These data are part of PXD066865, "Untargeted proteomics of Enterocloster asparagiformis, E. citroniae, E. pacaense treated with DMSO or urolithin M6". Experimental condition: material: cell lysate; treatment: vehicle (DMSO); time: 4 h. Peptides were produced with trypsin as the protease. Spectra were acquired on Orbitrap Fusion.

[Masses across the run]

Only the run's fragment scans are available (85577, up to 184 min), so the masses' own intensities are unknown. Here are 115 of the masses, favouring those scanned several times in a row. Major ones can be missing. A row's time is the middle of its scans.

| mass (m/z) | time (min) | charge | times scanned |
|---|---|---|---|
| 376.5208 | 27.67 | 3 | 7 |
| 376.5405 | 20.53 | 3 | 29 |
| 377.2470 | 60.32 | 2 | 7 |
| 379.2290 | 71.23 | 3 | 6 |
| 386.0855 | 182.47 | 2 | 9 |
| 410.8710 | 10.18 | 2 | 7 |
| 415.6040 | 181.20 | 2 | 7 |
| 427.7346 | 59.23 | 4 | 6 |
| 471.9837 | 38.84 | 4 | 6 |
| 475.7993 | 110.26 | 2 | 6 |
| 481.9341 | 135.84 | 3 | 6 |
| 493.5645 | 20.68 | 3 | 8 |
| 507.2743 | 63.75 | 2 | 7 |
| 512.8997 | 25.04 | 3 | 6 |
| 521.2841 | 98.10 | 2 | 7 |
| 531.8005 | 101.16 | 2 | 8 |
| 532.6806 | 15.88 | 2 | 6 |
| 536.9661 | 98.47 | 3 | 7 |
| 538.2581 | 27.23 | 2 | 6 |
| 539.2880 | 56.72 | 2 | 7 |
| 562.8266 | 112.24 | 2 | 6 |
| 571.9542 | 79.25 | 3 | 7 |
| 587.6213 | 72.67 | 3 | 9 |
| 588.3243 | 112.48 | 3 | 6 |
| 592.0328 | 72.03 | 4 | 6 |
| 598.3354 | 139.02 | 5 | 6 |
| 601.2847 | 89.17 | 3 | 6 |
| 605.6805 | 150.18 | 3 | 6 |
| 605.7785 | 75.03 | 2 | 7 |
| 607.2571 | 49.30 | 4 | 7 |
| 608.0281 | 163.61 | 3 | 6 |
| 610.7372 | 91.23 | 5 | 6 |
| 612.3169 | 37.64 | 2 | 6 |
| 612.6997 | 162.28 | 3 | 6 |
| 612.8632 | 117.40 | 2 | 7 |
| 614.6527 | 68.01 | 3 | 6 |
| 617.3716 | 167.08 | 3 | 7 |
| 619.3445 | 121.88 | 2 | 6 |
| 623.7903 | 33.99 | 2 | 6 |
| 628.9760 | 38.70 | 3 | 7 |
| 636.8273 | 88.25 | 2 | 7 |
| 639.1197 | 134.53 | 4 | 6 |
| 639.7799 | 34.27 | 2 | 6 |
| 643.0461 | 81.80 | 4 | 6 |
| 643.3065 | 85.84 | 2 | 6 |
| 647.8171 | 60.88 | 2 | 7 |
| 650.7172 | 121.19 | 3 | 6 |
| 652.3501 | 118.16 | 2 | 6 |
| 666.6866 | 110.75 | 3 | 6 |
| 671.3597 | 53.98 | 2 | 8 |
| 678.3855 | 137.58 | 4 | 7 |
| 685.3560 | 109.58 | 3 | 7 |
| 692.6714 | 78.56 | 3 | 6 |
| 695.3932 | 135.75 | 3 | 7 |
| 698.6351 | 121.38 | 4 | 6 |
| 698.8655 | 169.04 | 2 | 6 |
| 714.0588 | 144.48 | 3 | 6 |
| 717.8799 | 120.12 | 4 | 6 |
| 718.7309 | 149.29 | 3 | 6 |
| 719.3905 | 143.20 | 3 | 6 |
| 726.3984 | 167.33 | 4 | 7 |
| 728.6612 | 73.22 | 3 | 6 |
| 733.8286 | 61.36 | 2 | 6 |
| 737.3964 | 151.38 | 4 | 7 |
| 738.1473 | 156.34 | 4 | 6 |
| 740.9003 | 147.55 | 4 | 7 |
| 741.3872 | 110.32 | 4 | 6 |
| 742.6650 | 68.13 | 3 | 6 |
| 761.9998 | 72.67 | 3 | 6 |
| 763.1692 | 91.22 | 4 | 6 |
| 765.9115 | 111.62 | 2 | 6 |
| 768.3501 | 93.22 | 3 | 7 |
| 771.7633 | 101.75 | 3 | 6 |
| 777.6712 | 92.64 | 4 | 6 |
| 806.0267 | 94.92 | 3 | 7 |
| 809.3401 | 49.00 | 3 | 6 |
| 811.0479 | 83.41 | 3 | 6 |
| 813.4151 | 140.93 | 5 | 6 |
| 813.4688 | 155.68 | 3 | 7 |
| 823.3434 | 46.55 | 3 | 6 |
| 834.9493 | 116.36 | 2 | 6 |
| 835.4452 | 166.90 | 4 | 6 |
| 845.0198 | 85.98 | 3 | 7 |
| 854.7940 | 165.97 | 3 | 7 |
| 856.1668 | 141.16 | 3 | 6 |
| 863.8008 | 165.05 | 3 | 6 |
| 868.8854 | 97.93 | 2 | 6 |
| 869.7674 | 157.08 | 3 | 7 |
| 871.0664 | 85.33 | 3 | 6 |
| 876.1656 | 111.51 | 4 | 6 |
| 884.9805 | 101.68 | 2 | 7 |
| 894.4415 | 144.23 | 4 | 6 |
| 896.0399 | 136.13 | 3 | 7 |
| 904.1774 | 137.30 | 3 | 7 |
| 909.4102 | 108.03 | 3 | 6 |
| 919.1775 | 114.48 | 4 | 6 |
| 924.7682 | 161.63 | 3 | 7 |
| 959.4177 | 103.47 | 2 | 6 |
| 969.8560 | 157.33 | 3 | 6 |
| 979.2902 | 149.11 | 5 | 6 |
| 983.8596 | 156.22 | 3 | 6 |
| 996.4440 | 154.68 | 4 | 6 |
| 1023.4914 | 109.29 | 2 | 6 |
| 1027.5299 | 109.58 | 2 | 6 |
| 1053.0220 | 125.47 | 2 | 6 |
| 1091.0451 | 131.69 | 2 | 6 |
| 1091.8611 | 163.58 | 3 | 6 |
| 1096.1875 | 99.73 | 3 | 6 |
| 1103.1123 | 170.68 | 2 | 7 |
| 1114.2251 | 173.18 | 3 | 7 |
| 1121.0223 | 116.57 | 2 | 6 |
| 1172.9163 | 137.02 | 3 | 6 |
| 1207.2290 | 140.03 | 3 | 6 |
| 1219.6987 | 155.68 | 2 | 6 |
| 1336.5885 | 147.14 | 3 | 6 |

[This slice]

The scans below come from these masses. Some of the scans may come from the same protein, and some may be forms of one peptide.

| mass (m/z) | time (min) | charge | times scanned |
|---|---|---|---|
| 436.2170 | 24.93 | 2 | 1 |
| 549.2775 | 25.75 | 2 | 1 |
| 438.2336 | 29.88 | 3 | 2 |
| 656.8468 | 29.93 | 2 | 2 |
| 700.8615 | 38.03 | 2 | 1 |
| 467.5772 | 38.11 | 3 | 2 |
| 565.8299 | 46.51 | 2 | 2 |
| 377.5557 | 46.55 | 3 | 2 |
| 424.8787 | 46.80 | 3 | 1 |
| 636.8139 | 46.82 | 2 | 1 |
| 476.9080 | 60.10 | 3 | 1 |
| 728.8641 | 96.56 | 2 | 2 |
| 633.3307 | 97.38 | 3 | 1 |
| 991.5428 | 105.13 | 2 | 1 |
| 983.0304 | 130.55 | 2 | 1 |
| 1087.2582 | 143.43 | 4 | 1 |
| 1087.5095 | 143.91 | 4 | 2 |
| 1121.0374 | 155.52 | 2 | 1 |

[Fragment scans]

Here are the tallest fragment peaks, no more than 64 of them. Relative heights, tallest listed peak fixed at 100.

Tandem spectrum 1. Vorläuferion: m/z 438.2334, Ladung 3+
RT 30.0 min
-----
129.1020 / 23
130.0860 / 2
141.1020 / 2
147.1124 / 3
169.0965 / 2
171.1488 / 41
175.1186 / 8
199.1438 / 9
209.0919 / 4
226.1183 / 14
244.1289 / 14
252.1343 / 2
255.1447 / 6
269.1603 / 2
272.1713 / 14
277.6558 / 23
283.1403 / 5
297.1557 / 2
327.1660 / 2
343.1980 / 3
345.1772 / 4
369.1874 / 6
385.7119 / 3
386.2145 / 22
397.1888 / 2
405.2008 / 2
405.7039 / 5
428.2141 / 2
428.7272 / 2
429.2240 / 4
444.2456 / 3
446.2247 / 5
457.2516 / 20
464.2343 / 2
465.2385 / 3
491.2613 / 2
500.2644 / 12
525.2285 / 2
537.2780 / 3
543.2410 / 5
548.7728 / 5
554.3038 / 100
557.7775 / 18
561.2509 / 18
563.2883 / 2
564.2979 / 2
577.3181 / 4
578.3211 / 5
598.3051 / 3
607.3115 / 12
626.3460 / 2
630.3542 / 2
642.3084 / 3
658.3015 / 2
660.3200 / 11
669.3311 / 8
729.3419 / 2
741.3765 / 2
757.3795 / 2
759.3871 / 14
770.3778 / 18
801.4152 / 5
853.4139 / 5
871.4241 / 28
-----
Matches:
1. VVDKTTDPANPR	very strong
Peak annotations: y5 (554.3038), a2 (171.1488), y8 (871.4241), y5(2+) (277.6558), y3 (386.2145), y4 (457.2516), y10(2+) (557.7775), y7 (770.3778), b7 (759.3871), int DK (244.1289), y2 (272.1713), y9(2+) (500.2644), y11(2+) (607.3115), b2 (199.1438), y6 (669.3311), y1 (175.1186), y3-NH3 (369.1874), y2-NH3 (255.1447), y8-H2O (853.4139), int PAN (283.1403), y10-H2O(2+) (548.7728), int DKTT (446.2247), int DKT (345.1772), y11-H2O(2+) (598.3051), int VDKT (444.2456), int VDK (343.1980), y5-NH3 (537.2780), int PA-CO (141.1020), int DKT-H2O (327.1660), int PA (169.0965), b7-H2O (741.3765), y9-H2O(2+) (491.2613), b6-H2O (626.3460), b8(2+) (428.7272)

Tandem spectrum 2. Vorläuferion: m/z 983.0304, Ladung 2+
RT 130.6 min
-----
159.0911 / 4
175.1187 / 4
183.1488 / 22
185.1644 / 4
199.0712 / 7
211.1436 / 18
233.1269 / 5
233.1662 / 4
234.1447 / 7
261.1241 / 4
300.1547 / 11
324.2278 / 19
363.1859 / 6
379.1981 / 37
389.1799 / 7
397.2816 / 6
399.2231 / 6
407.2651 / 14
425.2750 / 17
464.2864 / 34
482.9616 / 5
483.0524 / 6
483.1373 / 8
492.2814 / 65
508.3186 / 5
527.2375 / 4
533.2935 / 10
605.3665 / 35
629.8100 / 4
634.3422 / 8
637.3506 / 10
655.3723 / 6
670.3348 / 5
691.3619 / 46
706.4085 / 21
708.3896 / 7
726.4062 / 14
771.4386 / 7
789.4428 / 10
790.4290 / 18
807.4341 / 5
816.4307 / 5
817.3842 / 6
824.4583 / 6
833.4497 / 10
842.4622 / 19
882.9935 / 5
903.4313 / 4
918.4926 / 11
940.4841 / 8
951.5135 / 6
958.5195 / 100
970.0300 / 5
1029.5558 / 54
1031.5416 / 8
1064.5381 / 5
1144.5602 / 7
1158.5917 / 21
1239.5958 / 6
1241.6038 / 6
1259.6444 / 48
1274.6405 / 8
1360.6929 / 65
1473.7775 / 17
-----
Matches:
1. [-17.0265]-QAVPLLTTEAPAVGTGIESK	very strong
Peak annotations: y10 (958.5195), b5 (492.2814), y14 (1360.6929), y11 (1029.5558), y13 (1259.6444), y7 (691.3619), b4 (379.1981), b6 (605.3665), a5 (464.2864), int PL-CO (183.1488), y12 (1158.5917), b7 (706.4085), int PLL (324.2278), y17(2+) (842.4622), int PL (211.1436), y8 (790.4290), int PLLT (425.2750), y15 (1473.7775), b9-H2O (918.4926), int GIE (300.1547), y17-H2O(2+) (833.4497), y5 (533.2935), b8-H2O (789.4428), y6 (634.3422), y2 (234.1447), y3 (363.1859), y18-H2O(2+) (882.9935)

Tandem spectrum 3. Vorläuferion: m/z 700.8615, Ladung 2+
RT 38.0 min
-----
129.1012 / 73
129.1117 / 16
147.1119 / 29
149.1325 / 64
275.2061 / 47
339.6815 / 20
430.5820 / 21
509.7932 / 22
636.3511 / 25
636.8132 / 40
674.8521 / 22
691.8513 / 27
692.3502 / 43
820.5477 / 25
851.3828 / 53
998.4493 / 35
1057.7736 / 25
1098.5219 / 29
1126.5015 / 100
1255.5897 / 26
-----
Matches:
1. FRTETSEFQKK	strong
Peak annotations: b9 (1126.5015), y1-H2O (129.1012), b7 (851.3828), y2 (275.2061), parent-NH3(2+) (692.3502), b8 (998.4493), y1 (147.1119), parent-H2O(2+) (691.8513), immonium R (129.1117)

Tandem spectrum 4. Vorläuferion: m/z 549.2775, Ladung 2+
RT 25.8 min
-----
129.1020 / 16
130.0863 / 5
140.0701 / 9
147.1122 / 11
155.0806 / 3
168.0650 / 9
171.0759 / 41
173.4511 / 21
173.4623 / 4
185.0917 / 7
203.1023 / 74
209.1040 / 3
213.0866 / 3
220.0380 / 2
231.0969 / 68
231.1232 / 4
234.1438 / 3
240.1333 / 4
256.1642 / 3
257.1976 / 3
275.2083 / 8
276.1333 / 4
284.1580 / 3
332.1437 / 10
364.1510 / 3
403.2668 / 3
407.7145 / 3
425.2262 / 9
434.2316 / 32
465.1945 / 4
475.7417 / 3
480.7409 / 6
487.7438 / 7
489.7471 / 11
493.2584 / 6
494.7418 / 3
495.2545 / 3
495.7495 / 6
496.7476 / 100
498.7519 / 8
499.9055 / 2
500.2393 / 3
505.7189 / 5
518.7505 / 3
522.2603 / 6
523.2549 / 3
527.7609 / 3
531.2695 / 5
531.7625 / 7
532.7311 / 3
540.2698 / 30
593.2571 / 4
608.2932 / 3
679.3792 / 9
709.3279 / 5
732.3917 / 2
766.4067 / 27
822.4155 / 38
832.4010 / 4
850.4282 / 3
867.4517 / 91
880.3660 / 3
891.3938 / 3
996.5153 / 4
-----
Matches:
1. TETSEFQKK	very strong
Peak annotations: y7 (867.4517), a2 (203.1023), b2 (231.0969), y7(2+) (434.2316), parent-H2O(2+) (540.2698), y6 (766.4067), y1-H2O (129.1020), y1 (147.1122), y8-H2O(2+) (489.7471), b3 (332.1437), y7-H2O(2+) (425.2262), y5 (679.3792), y2 (275.2083), y8(2+) (498.7519), y1-NH3 (130.0863), int FQ (276.1333), int TSEF (465.1945), y7-NH3 (850.4282), b2-H2O (213.0866), y3 (403.2668), y2-H2O (257.1976), int SEF (364.1510)

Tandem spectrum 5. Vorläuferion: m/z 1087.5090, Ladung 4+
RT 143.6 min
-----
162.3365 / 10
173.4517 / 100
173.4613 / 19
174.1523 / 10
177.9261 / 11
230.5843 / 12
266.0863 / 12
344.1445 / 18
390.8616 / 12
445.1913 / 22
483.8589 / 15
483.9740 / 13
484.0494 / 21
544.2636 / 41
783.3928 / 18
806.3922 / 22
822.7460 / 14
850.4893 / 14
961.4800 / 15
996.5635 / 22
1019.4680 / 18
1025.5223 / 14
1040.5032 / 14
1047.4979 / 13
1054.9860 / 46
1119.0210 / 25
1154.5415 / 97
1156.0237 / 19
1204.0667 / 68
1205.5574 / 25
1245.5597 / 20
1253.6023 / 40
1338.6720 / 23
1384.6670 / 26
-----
Matches:
1. VTDEVVYLTADEEDNFVVAQANEALDEEGHFIHNNVSGR selected as M+1	strong
Peak annotations: y21(2+) (1154.5415), y22(2+) (1204.0667), y19(2+) (1054.9860), b5 (544.2636), y23(2+) (1253.6023), y20(2+) (1119.0210), b7 (806.3922), b4 (445.1913), int DEV (344.1445), y7 (783.3928), y18(2+) (1019.4680), y9-H2O (1025.5223), y28(3+) (1047.4979)

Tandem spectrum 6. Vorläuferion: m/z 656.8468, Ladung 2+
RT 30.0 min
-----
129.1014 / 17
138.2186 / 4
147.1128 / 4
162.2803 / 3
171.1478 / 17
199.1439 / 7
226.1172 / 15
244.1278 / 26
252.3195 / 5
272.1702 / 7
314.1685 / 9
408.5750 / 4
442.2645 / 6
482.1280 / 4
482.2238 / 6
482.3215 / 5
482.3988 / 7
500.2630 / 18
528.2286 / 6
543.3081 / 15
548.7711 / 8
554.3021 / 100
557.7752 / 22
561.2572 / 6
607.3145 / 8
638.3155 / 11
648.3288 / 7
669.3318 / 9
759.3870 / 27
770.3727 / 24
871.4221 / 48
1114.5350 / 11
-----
Same neutral mass as scan 1, in a different charge state and at about the same time. Shared peaks include scan 1's y2, y5, y6, y7, y8, y9(2+), y10(2+) and y11(2+).
Matches:
1. VVDKTTDPANPR	very strong
Peak annotations: y5 (554.3021), y8 (871.4221), b7 (759.3870), int DK (244.1278), y7 (770.3727), y10(2+) (557.7752), y9(2+) (500.2630), a2 (171.1478), b5 (543.3081), y10 (1114.5350), b3 (314.1685), y6 (669.3318), y11(2+) (607.3145), y10-H2O(2+) (548.7711), b2 (199.1439), y2 (272.1702), parent-NH3(2+) (648.3288), b4 (442.2645)

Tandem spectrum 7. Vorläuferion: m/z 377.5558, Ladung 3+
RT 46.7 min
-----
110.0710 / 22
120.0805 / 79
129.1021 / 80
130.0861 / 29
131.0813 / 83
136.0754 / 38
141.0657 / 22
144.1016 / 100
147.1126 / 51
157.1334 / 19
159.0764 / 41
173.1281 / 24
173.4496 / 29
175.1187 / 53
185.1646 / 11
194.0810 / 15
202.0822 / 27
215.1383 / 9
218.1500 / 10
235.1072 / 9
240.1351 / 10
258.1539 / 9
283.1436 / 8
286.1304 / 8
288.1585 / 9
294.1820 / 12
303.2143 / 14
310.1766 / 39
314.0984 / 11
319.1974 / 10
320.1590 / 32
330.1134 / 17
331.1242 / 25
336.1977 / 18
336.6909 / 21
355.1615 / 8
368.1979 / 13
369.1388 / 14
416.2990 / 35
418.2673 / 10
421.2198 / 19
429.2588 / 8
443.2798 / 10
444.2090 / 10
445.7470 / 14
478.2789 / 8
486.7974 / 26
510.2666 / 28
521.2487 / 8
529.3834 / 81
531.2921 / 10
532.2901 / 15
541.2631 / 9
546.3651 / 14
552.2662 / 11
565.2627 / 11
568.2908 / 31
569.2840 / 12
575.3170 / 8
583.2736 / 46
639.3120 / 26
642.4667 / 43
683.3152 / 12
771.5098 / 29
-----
Matches:
1. SASNEIIIKR	very strong
Peak annotations: a2 (131.0813), y4 (529.3834), y1 (175.1187), y5 (642.4667), b2 (159.0764), y3 (416.2990), y6 (771.5098), y8(2+) (486.7974), int SNE (331.1242), b2-H2O (141.0657), y2 (303.2143), y7(2+) (443.2798), int SNEI (444.2090), y8-NH3(2+) (478.2789)

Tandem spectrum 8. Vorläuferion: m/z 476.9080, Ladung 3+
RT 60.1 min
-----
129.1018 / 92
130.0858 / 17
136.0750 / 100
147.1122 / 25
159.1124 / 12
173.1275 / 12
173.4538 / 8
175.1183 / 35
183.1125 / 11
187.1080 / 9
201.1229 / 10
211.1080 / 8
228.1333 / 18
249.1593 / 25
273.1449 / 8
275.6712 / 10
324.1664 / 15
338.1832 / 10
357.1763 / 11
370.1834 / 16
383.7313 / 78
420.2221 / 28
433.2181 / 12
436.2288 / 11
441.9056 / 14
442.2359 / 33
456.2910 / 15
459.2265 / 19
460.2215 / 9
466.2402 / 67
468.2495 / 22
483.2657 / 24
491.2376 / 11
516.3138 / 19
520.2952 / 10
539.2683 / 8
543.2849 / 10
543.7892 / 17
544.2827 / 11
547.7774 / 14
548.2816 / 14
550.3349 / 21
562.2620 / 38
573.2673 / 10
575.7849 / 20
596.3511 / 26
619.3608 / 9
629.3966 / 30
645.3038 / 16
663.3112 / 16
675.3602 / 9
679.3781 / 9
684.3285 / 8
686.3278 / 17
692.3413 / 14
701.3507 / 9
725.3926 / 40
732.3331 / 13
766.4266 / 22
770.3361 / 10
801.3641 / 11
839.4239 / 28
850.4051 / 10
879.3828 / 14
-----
Matches:
1. [+27.9949]-FRTETSEFQKK	very weak
2. FRT[+27.9949]ETSEFQKK	very weak
Too few site-determining ions to place the modification firmly.
Peak annotations under the best match: y1-H2O (129.1018), b4 (562.2620), y1 (147.1122), y4 (550.3349), y1-NH3 (130.0858), b5 (663.3112), b5-H2O (645.3038), b7 (879.3828), b6-H2O (732.3331), b3 (433.2181), y4(2+) (275.6712), y5 (679.3781)

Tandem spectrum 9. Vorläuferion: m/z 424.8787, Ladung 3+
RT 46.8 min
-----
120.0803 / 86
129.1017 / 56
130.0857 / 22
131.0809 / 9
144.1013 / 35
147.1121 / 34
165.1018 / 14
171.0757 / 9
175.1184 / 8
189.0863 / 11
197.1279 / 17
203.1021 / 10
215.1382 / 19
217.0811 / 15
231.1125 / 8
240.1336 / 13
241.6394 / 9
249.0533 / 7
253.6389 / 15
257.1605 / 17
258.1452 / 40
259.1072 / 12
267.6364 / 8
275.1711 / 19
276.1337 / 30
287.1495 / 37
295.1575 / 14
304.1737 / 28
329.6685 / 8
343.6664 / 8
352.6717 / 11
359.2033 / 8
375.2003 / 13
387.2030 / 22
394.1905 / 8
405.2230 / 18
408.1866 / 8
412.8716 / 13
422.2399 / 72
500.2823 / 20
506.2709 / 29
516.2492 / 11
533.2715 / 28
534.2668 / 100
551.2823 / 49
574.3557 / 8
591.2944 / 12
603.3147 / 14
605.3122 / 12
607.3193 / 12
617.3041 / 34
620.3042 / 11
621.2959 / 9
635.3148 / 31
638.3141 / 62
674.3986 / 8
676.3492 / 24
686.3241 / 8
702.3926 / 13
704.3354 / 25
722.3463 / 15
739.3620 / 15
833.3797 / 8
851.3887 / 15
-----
Matches:
1. FRTETSEFQK	very strong
Peak annotations: b4 (534.2668), immonium F (120.0803), y3 (422.2399), y5 (638.3141), y1-H2O (129.1017), y4 (551.2823), y2-NH3 (258.1452), b2-NH3 (287.1495), b5-H2O (617.3041), y1 (147.1121), b5 (635.3148), int FQ (276.1337), a4 (506.2709), y4-H2O (533.2715), b2 (304.1737), b6-H2O (704.3354), y1-NH3 (130.0857), y2 (275.1711), b3 (405.2230), y2-H2O (257.1605), y6 (739.3620), b6 (722.3463), int SE (217.0811), b7 (851.3887), a5 (607.3193), b6-H2O(2+) (352.6717), int TS (189.0863), y5-H2O (620.3042), int TS-H2O (171.0757), b4(2+) (267.6364), b7-H2O (833.3797)

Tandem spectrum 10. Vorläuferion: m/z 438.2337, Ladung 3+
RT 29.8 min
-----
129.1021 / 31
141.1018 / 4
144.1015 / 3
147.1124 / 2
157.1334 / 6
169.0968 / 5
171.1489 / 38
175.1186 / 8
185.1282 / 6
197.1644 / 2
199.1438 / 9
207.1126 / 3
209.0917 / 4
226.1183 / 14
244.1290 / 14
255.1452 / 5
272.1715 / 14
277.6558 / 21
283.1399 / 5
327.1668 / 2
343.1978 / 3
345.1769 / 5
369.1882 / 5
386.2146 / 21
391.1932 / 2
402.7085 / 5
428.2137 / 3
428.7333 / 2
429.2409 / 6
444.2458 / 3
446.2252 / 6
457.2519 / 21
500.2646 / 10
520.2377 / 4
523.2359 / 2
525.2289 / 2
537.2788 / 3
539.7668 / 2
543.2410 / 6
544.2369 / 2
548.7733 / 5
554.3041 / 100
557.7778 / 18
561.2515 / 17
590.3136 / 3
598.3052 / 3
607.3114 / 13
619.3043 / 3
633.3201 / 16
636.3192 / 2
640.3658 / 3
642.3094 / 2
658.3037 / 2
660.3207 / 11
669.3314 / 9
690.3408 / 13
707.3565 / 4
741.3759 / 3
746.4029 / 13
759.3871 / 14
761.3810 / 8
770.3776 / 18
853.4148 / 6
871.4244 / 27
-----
Same neutral mass as scan 6, at another charge and at about the same time. The peaks in common include scan 6's y2, y5, y6, y7, y8, y9(2+), y10(2+) and y11(2+).
Matches:
1. VVDKTTDPANPR	very strong
Peak annotations: y5 (554.3041), a2 (171.1489), y8 (871.4244), y5(2+) (277.6558), y4 (457.2519), y3 (386.2146), y7 (770.3776), y10(2+) (557.7778), y2 (272.1715), b7 (759.3871), int DK (244.1290), y11(2+) (607.3114), y9(2+) (500.2646), b2 (199.1438), y6 (669.3314), y1 (175.1186), int DKTT (446.2252), y8-H2O (853.4148), int PAN (283.1399), int DKT (345.1769), y3-NH3 (369.1882), y2-NH3 (255.1452), int PA (169.0968), y10-H2O(2+) (548.7733), int PA-CO (141.1018), int VDKT (444.2458), y11-H2O(2+) (598.3052), y5-NH3 (537.2788), int VDK (343.1978), b7-H2O (741.3759), int DKT-H2O (327.1668)

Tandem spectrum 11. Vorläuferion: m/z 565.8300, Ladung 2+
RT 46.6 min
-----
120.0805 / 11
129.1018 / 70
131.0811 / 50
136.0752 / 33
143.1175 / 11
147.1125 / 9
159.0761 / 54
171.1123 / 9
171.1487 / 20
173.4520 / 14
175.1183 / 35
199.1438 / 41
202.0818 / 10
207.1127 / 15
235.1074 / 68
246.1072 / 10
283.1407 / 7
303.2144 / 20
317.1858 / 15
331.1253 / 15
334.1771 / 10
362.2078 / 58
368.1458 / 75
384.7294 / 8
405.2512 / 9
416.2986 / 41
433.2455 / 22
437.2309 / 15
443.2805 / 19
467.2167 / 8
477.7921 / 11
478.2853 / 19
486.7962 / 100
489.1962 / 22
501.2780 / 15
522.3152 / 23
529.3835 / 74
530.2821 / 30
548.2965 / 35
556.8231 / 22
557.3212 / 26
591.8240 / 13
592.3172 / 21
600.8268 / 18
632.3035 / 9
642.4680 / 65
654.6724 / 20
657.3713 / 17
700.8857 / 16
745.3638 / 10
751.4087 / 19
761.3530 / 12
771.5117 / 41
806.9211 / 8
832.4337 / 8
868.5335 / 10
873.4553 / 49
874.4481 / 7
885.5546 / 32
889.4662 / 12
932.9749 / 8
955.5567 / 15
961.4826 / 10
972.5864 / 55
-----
The same neutral mass as scan 7, in a different charge state and at about the same time. The peaks in common include that scan's y1, y2, y3, y4, y5, y6, y7(2+) and y8(2+).
Matches:
1. SASNEIIIKR	very strong
Peak annotations: y8(2+) (486.7962), y4 (529.3835), y5 (642.4680), y8 (972.5864), b2 (159.0761), a2 (131.0811), y3 (416.2986), y6 (771.5117), y1 (175.1183), y7 (885.5546), parent-NH3(2+) (557.3212), y9(2+) (522.3152), b5 (489.1962), parent-H2O(2+) (556.8231), y2 (303.2144), y8-NH3(2+) (478.2853), y7(2+) (443.2805), int SNE (331.1253), y8-NH3 (955.5567), y8-H2O(2+) (477.7921), y7-NH3 (868.5335), b3 (246.1072), int SN (202.0818)

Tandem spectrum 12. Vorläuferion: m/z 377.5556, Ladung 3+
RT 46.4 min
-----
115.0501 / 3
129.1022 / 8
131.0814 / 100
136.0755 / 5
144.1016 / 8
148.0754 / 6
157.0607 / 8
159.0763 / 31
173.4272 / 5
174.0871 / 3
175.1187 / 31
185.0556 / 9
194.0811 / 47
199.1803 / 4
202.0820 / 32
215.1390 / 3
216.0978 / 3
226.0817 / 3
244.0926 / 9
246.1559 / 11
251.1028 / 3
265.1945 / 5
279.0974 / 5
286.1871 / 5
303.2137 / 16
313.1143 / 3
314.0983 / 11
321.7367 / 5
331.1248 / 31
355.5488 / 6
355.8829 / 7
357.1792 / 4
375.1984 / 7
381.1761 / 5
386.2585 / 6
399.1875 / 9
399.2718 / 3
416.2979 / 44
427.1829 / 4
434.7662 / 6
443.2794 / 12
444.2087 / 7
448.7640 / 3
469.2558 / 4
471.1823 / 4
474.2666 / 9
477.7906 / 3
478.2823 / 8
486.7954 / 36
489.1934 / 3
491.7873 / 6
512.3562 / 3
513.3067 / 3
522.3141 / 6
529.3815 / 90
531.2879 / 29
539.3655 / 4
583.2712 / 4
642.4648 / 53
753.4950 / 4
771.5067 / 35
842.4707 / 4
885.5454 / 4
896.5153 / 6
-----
Same neutral mass as scan 11, in a different charge state and at about the same time. Shared peaks include scan 11's y3, y4, y5, y6, y7, y7(2+), y8(2+) and y9(2+).
Matches:
1. SASNEIIIKR	very strong
Peak annotations: a2 (131.0814), y4 (529.3815), y5 (642.4648), y3 (416.2979), y8(2+) (486.7954), y6 (771.5067), int SN (202.0820), b2 (159.0763), y1 (175.1187), int SNE (331.1248), y2 (303.2137), y7(2+) (443.2794), int NE (244.0926), y8-NH3(2+) (478.2823), int SNEI (444.2087), y7-NH3(2+) (434.7662), y9(2+) (522.3141), y6(2+) (386.2585), y5(2+) (321.7367), y2-NH3 (286.1871), y4(2+) (265.1945), int NEI (357.1792), y6-H2O (753.4950), y7 (885.5454), b5-H2O (471.1823), b5 (489.1934), int SN-CO (174.0871), y9-H2O(2+) (513.3067), y4-NH3 (512.3562), int NE-CO (216.0978), int SNE-H2O (313.1143), y3-NH3 (399.2718), y8-H2O(2+) (477.7906), int NE-H2O (226.0817)

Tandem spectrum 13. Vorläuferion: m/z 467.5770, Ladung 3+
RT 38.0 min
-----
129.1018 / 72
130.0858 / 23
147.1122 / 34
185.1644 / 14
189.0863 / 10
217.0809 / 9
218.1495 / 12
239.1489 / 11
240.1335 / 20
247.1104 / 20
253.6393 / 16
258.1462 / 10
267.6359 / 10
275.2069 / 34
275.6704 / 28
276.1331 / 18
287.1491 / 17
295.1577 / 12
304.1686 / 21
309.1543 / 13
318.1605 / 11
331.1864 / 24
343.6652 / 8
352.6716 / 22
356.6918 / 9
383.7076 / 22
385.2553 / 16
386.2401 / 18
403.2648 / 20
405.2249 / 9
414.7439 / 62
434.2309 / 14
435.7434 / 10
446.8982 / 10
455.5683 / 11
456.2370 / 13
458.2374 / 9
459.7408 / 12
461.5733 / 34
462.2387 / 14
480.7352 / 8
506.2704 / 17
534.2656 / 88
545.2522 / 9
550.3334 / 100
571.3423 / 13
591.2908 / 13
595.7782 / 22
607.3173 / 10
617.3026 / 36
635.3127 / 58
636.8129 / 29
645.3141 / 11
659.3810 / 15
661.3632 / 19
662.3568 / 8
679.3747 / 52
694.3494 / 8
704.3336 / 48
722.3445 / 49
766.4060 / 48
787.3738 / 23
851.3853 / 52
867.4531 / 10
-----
The same neutral mass as scan 3, at another charge and at about the same time. Recurring here: scan 3's b7, y1 and y2.
Matches:
1. FRTETSEFQKK	very strong
Peak annotations: y4 (550.3334), b4 (534.2656), y1-H2O (129.1018), b5 (635.3127), b7 (851.3853), y5 (679.3747), b6 (722.3445), y6 (766.4060), b6-H2O (704.3336), b5-H2O (617.3026), y2 (275.2069), y1 (147.1122), parent-H2O(3+) (461.5733), y4(2+) (275.6704), y5-H2O(2+) (331.1864), y1-NH3 (130.0858), b6-H2O(2+) (352.6716), y6(2+) (383.7076), y3 (403.2648), y5-H2O (661.3632), y3-NH3 (386.2401), int FQ (276.1331), b2-NH3 (287.1491), a4 (506.2704), y3-H2O (385.2553), y7(2+) (434.2309), b5-H2O(2+) (309.1543), b5(2+) (318.1605), a5 (607.3173), int TS (189.0863), b4(2+) (267.6359), y7 (867.4531), b3 (405.2249), int SE (217.0809), a6 (694.3494)

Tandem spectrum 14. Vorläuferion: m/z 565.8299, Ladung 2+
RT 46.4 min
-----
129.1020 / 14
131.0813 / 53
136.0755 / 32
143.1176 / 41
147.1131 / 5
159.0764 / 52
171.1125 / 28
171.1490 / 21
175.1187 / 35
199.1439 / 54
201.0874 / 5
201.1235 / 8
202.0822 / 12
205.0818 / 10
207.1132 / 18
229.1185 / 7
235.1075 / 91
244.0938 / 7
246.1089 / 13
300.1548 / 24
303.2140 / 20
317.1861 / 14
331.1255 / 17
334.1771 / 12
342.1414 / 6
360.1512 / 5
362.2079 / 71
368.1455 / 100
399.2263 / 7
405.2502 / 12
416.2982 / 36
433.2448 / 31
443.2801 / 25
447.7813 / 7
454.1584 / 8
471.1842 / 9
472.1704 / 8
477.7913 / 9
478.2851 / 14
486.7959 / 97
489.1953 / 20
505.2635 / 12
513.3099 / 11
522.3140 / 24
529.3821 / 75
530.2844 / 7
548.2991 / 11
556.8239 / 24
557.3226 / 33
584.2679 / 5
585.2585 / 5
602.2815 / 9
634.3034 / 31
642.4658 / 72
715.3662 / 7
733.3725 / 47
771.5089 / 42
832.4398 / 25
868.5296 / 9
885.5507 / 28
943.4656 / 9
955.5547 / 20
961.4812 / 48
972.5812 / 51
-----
The same precursor as scan 11 and at about the same time. Recurring here: that scan's y4, y5, y6, y7, y7(2+), y8, y8(2+) and y9(2+).
Matches:
1. SASNEIIIKR	very strong
Peak annotations: y8(2+) (486.7959), y4 (529.3821), y5 (642.4658), a2 (131.0813), b2 (159.0764), y8 (972.5812), y6 (771.5089), y3 (416.2982), y1 (175.1187), parent-NH3(2+) (557.3226), y7 (885.5507), y7(2+) (443.2801), parent-H2O(2+) (556.8239), y9(2+) (522.3140), y8-NH3 (955.5547), b5 (489.1953), y2 (303.2140), int SNE (331.1255), y8-NH3(2+) (478.2851), b3 (246.1089), int SN (202.0822), y9-H2O(2+) (513.3099), b6 (602.2815), b5-H2O (471.1842), y7-NH3 (868.5296), y8-H2O(2+) (477.7913), b5-NH3 (472.1704), b7 (715.3662), int NE (244.0938), b4-H2O (342.1414), b6-H2O (584.2679), b4 (360.1512)
Probable second peptide in the scan: AVEVVEEQTK [z=2] - y1 (147.1131), b2 (171.1125), b3 (300.1548), b4 (399.2263), y4 (505.2635), y5 (634.3034), y6 (733.3725), y7 (832.4398), y8 (961.4812)

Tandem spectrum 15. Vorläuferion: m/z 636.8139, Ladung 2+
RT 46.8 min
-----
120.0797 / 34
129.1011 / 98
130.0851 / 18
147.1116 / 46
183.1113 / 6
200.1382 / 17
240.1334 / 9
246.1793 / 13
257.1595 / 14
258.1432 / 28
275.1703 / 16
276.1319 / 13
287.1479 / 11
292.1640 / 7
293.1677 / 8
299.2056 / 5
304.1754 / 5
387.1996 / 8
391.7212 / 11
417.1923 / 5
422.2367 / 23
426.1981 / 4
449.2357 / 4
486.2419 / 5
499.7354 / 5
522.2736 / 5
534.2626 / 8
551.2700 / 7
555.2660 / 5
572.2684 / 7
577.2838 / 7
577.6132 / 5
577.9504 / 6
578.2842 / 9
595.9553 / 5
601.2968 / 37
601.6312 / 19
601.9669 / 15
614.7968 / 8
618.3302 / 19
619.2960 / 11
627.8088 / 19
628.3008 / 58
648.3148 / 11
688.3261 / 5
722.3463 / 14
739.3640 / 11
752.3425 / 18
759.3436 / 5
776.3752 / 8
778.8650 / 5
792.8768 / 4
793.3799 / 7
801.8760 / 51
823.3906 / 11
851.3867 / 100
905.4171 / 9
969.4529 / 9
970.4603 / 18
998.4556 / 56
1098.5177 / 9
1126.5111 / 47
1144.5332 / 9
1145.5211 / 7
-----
Same neutral mass as scan 9, at another charge and at about the same time. The peaks in common include that scan's b2, b4, b6, b7, y1, y2, y3 and y6.
Matches:
1. FRTETSEFQK	very strong
Peak annotations: b7 (851.3867), y1-H2O (129.1011), parent-NH3(2+) (628.3008), b8 (998.4556), b9 (1126.5111), y1 (147.1116), immonium F (120.0797), y2-NH3 (258.1432), y3 (422.2367), parent-H2O(2+) (627.8088), a8 (970.4603), y1-NH3 (130.0851), y2 (275.1703), b6 (722.3463), y2-H2O (257.1595), int FQ (276.1319), b2-NH3 (287.1479), a7 (823.3906), y6 (739.3640), a9 (1098.5177), y8 (969.4529), b4 (534.2626), int RTE (387.1996), b8(2+) (499.7354), b2 (304.1754), b7-H2O(2+) (417.1923), b7(2+) (426.1981)

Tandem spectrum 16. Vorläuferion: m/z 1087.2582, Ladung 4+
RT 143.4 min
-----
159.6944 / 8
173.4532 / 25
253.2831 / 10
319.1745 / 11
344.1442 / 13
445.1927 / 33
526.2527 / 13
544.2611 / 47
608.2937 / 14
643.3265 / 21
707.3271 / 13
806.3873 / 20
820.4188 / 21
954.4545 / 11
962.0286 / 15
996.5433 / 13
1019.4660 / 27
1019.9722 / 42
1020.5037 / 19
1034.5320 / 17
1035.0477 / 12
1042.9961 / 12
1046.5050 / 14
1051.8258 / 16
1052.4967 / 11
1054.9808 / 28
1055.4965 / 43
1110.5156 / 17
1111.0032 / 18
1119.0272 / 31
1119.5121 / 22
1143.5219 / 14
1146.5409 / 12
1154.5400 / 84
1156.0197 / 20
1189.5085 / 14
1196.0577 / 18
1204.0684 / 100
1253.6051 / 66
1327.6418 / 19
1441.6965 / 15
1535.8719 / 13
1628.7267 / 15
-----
Matches:
1. VTDEVVYLTADEEDNFVVAQANEALDEEGHFIHNNVSGR	strong
Peak annotations: y22(2+) (1204.0684), y21(2+) (1154.5400), y23(2+) (1253.6051), b5 (544.2611), y18(2+) M+1 (1019.9722), b4 (445.1927), y20(2+) (1119.0272), y19(2+) (1054.9808), y18(2+) (1019.4660), b6 (643.3265), b7 (806.3873), y20-NH3(2+) (1110.5156), y26(2+) (1441.6965), int DEV (344.1442), b5-H2O (526.2527), y3 (319.1745)

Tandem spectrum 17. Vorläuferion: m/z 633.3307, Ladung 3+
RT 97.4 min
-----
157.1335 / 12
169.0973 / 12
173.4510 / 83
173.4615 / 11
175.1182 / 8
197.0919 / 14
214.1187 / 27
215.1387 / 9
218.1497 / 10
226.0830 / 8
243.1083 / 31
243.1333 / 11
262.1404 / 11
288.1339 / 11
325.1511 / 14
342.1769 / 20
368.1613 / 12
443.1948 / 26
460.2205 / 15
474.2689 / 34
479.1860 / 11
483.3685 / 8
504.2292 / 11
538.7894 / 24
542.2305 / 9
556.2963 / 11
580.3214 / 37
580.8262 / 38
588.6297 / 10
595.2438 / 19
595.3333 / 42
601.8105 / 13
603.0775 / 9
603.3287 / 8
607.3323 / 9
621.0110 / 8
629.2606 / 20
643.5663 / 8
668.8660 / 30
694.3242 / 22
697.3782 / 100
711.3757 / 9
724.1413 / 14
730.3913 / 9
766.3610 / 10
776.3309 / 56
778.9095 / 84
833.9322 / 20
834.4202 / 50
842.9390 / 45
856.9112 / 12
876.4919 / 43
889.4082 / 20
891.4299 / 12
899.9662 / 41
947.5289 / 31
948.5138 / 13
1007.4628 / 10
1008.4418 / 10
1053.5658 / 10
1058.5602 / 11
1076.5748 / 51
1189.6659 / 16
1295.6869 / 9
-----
Matches:
1. VNQYGFIEAPYRVVDK	very strong
Peak annotations: y12(2+) (697.3782), y13(2+) (778.9095), y9 (1076.5748), y14-NH3(2+) (834.4202), y14(2+) (842.9390), y7 (876.4919), y10(2+) (595.3333), y15(2+) (899.9662), y8(2+) (474.2689), y8 (947.5289), int NQ (243.1083), y11(2+) (668.8660), b2 (214.1187), y9(2+) (538.7894), b3 (342.1769), y14-H2O(2+) (833.9322), y10 (1189.6659), b2-NH3 (197.0919), b3-NH3 (325.1511), int AP (169.0973), int YGF (368.1613), y2 (262.1404), int IE (243.1333), y9-H2O (1058.5602), int IE-CO (215.1387), int PYRVVD (730.3913)

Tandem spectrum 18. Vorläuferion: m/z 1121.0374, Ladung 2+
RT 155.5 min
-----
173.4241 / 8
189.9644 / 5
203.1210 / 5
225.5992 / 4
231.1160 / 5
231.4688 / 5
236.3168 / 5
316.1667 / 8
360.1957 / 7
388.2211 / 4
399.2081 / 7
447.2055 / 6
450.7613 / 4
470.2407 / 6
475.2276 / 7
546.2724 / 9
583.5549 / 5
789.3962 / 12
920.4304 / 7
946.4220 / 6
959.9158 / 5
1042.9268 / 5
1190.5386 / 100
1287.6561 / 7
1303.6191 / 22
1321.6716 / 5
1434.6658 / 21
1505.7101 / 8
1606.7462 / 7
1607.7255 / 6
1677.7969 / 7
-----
Matches:
1. MVFSVATAMIPFLENDDANR	very strong
Peak annotations: y10 (1190.5386), y11 (1303.6191), y12 (1434.6658), b8-H2O (789.3962), b5-H2O (546.2724), y13 (1505.7101), int AMI (316.1667), y14 (1606.7462), y4 (475.2276), y3 (360.1957), y15 (1677.7969), b9-H2O (920.4304), b4-H2O (447.2055), y8 (946.4220), b2 (231.1160), a2 (203.1210)

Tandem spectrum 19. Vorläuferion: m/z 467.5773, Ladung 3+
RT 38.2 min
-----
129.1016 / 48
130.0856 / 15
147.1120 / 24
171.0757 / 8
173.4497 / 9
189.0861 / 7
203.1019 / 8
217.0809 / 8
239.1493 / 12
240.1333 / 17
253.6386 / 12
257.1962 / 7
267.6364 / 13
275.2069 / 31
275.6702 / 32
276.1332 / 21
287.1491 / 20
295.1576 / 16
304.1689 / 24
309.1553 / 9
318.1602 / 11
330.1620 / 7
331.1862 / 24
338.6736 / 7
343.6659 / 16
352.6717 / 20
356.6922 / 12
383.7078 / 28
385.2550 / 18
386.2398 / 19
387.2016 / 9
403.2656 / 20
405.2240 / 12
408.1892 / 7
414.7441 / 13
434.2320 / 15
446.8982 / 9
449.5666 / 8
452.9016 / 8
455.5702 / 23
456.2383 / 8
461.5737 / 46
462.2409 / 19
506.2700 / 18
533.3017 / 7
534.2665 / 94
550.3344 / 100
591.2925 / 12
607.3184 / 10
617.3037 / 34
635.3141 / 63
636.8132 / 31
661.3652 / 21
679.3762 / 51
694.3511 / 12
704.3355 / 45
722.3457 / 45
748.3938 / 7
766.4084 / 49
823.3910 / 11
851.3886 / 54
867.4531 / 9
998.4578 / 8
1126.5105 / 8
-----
The same precursor as scan 13 and at about the same time. The peaks in common include that scan's y3, y4, y4(2+), y5, y6, y6(2+), y7 and y7(2+).
Matches:
1. FRTETSEFQKK	very strong
Peak annotations: y4 (550.3344), b4 (534.2665), b5 (635.3141), b7 (851.3886), y5 (679.3762), y6 (766.4084), y1-H2O (129.1016), parent-H2O(3+) (461.5737), b6 (722.3457), b6-H2O (704.3355), b5-H2O (617.3037), y4(2+) (275.6702), y2 (275.2069), y6(2+) (383.7078), y1 (147.1120), y5-H2O(2+) (331.1862), int FQ (276.1332), y5-H2O (661.3652), b6-H2O(2+) (352.6717), b2-NH3 (287.1491), y3 (403.2656), y3-NH3 (386.2398), y3-H2O (385.2550), a4 (506.2700), y7(2+) (434.2320), y1-NH3 (130.0856), b4(2+) (267.6364), b3 (405.2240), a6 (694.3511), b5(2+) (318.1602), a7 (823.3910), a5 (607.3184), b5-H2O(2+) (309.1553), y7 (867.4531), int SE (217.0809), int TS-H2O (171.0757), b8 (998.4578), b9 (1126.5105), y4-NH3 (533.3017), int TS (189.0861), y2-H2O (257.1962), y6-H2O (748.3938)

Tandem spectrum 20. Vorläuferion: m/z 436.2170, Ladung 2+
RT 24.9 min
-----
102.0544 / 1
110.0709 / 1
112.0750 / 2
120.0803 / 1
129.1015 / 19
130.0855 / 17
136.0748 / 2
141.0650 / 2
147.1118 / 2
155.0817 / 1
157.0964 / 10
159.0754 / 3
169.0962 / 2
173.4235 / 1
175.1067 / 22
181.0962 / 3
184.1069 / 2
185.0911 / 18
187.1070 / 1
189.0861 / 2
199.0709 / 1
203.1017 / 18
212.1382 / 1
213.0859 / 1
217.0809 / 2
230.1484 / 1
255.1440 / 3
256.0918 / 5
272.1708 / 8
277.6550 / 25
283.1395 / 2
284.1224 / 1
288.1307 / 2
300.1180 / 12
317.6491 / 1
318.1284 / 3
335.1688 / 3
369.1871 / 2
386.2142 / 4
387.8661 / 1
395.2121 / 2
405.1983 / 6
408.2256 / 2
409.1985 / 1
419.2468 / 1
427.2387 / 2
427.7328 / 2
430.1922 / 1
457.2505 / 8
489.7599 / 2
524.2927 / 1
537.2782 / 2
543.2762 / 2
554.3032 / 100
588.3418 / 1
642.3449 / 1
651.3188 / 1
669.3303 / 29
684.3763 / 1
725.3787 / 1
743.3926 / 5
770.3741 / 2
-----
Relative to scan 1, this peptide measures about 441.26 Da lighter. Recurring here: that scan's y2, y3, y4, y5, y5(2+), y6 and y7. Moved by the same mass: scan 1's b7 to 318.1284 (b3 here).
Matches:
1. TTDPANPR	very strong
Peak annotations: y5 (554.3032), y6 (669.3303), y5(2+) (277.6550), a2 (175.1067), b2-H2O (185.0911), b2 (203.1017), b3-H2O (300.1180), y2 (272.1708), y4 (457.2505), y3 (386.2142), y2-NH3 (255.1440), b3 (318.1284), y6(2+) (335.1688), int PAN (283.1395), y5-NH3 (537.2782), int TD (217.0809), y3-NH3 (369.1871), y7 (770.3741), int TD-CO (189.0861), int PA (169.0962), int TD-H2O (199.0709), y6-H2O (651.3188), int DPA (284.1224), int DP (213.0859)

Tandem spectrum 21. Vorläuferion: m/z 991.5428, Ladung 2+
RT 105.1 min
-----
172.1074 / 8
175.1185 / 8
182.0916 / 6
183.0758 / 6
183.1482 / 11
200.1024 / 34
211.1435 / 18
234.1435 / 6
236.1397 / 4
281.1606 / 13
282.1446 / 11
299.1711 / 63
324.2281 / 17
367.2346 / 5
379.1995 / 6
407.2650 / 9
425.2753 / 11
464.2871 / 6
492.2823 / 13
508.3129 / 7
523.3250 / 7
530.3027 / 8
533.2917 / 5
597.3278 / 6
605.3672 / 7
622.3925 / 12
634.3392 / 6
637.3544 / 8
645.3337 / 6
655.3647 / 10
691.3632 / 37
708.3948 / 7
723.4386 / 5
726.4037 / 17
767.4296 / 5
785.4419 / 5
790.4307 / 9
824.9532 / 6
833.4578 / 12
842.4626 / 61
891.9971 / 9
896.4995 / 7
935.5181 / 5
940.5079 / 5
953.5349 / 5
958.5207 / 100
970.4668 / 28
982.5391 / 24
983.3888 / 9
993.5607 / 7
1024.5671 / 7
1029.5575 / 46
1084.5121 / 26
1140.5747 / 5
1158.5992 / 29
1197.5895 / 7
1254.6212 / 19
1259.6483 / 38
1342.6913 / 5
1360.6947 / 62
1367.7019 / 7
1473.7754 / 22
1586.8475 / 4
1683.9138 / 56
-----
Relative to scan 2, this peptide measures about 17.02 Da heavier. Recurring here: scan 2's y8, y10, y11, y12, y13, y14, y15 and y17(2+). Shifted by that mass: that scan's b6 to 622.3925, b7 to 723.4386.
Matches:
1. QAVPLLTTEAPAVGTGIESK	very strong
Peak annotations: y10 (958.5207), b3 (299.1711), y14 (1360.6947), y17(2+) (842.4626), y17 (1683.9138), y11 (1029.5575), y13 (1259.6483), y7 (691.3632), b2 (200.1024), y12 (1158.5992), parent-H2O(2+) (982.5391), y15 (1473.7754), int PL (211.1435), int PLL (324.2281), b5-NH3 (492.2823), b3-H2O (281.1606), b6 (622.3925), y17-H2O(2+) (833.4578), b3-NH3 (282.1446), int PLLT (425.2753), int PL-CO (183.1482), int PLLTTE (655.3647), y8 (790.4307), y18(2+) (891.9971), a2 (172.1074), b10 (1024.5671), b6-NH3 (605.3672), b2-NH3 (183.0758), b2-H2O (182.0916), b4-NH3 (379.1995), y6 (634.3392), y2 (234.1435), b7 (723.4386), y5 (533.2917), y14-H2O (1342.6913), b9-H2O (935.5181), y10-H2O (940.5079), b9 (953.5349)

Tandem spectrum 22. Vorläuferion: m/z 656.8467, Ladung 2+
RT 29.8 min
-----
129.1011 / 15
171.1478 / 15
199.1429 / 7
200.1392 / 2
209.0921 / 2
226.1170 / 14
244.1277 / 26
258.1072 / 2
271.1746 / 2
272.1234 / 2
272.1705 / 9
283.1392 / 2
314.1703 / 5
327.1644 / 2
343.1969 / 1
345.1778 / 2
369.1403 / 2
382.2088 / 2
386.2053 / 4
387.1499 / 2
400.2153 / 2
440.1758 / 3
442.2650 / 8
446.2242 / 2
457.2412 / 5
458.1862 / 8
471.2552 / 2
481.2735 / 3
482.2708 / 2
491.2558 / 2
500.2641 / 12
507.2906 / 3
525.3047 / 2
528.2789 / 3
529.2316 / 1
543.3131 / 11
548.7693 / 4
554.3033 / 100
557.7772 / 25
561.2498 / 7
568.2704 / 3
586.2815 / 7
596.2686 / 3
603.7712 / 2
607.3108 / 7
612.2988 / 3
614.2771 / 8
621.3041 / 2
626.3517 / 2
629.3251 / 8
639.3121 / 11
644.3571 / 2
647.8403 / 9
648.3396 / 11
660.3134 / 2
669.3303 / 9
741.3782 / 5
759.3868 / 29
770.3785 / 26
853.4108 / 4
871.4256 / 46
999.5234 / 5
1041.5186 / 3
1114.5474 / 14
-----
Same precursor as scan 6 and at about the same time. The peaks in common include scan 6's y5, y6, y7, y8, y9(2+), y10, y10(2+) and y11(2+).
Matches:
1. VVDKTTDPANPR	very strong
Peak annotations: y5 (554.3033), y8 (871.4256), b7 (759.3868), y7 (770.3785), int DK (244.1277), y10(2+) (557.7772), a2 (171.1478), y10 (1114.5474), y9(2+) (500.2641), b5 (543.3131), parent-H2O(2+) M+1 (648.3396), parent-H2O(2+) (647.8403), y2 (272.1705), y6 (669.3303), b4 (442.2650), y11(2+) (607.3108), b2 (199.1429), y9 (999.5234), b3 (314.1703), b7-H2O (741.3782), y8-H2O (853.4108), y10-H2O(2+) (548.7693), b10 (1041.5186), int DKTT (446.2242), int PAN (283.1392), b6-H2O (626.3517), b5-H2O (525.3047), b6 (644.3571), int DKT (345.1778), int DKT-H2O (327.1644), y9-H2O(2+) (491.2558), int VDK (343.1969)

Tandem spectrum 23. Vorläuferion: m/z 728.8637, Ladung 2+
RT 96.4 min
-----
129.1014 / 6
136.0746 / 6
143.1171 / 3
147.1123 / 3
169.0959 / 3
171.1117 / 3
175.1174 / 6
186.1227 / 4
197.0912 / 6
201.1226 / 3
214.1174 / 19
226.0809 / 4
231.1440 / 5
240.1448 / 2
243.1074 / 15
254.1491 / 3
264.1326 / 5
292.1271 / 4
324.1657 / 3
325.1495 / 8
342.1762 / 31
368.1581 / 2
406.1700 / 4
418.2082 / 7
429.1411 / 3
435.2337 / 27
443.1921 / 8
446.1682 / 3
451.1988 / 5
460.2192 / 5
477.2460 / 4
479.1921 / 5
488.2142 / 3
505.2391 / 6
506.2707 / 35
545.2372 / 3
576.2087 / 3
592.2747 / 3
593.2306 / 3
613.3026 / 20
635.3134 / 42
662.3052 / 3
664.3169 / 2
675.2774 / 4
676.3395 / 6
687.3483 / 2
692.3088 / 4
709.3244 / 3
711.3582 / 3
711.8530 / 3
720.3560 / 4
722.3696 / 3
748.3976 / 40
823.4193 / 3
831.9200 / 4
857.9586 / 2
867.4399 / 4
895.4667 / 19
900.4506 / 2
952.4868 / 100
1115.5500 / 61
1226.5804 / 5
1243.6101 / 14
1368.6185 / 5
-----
Compared with scan 17, this peptide measures about 441.26 Da lighter. Shared peaks include scan 17's b2 and b3. Moved by the same mass: that scan's y7 to 435.2337 (y3 here), y8 to 506.2707 (y4 here), y9 to 635.3134 (y5 here), y10 to 748.3976 (y6 here).
Matches:
1. VNQYGFIEAPYR	very strong
Peak annotations: y8 (952.4868), y9 (1115.5500), y5 (635.3134), y6 (748.3976), y4 (506.2707), b3 (342.1762), y3 (435.2337), y10-H2O(2+) (613.3026), b2 (214.1174), y7 (895.4667), int NQ (243.1074), y10 (1243.6101), b3-NH3 (325.1495), y3-NH3 (418.2082), immonium Y (136.0746), b2-NH3 (197.0912), b4 (505.2391), y1 (175.1174), int QY-CO (264.1326), y10-NH3 (1226.5804), int QY (292.1271), b6-NH3 (692.3088), int NQY (406.1700), parent-NH3(2+) (720.3560), a2 (186.1227), a4 (477.2460), b6 (709.3244), b3-H2O (324.1657), int AP (169.0959), b5-NH3 (545.2372), b4-NH3 (488.2142), int YGF (368.1581)

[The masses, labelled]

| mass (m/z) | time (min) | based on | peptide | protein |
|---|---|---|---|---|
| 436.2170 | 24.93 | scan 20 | TTDPANPR | rpoB |
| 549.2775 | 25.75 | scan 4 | TETSEFQKK | rpoB |
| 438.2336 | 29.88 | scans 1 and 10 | VVDKTTDPANPR | rpoB |
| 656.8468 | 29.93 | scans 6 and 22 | VVDKTTDPANPR | rpoB |
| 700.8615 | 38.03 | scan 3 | FRTETSEFQKK | rpoB |
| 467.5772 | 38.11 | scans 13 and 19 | FRTETSEFQKK | rpoB |
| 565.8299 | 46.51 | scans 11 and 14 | SASNEIIIKR | rpoB |
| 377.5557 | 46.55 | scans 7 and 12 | SASNEIIIKR | rpoB |
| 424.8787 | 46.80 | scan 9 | FRTETSEFQK | rpoB |
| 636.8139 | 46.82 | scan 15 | FRTETSEFQK | rpoB |
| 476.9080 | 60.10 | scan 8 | [+27.9949]-FRTETSEFQKK (only a guess) | rpoB, if the peptide is right |
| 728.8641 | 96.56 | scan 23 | VNQYGFIEAPYR | rpoB |
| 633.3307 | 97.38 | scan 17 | VNQYGFIEAPYRVVDK | rpoB |
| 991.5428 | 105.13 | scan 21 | QAVPLLTTEAPAVGTGIESK | rpoB |
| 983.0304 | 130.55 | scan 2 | [-17.0265]-QAVPLLTTEAPAVGTGIESK | rpoB |
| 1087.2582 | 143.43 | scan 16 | VTDEVVYLTADEEDNFVVAQANEALDEEGHFIHNNVSGR | rpoB |
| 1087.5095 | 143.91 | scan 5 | VTDEVVYLTADEEDNFVVAQANEALDEEGHFIHNNVSGR selected as M+1 | rpoB |
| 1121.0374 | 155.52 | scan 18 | MVFSVATAMIPFLENDDANR | rpoB |

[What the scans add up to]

- Scans 1, 2, 3, 4, 5, 6, 7, 9, 10, 11, 12, 13, 14, 15, 16, 17, 18, 19, 20, 21, 22 and 23: 11 peptides of DNA-directed RNA polymerase subunit beta (rpoB, A0ABV1DAL2, Enterocloster hominis). These scans cover residues 562-635, 646-665, 675-694 and 714-723 of its 1296 residues. Scan 8 may belong here too.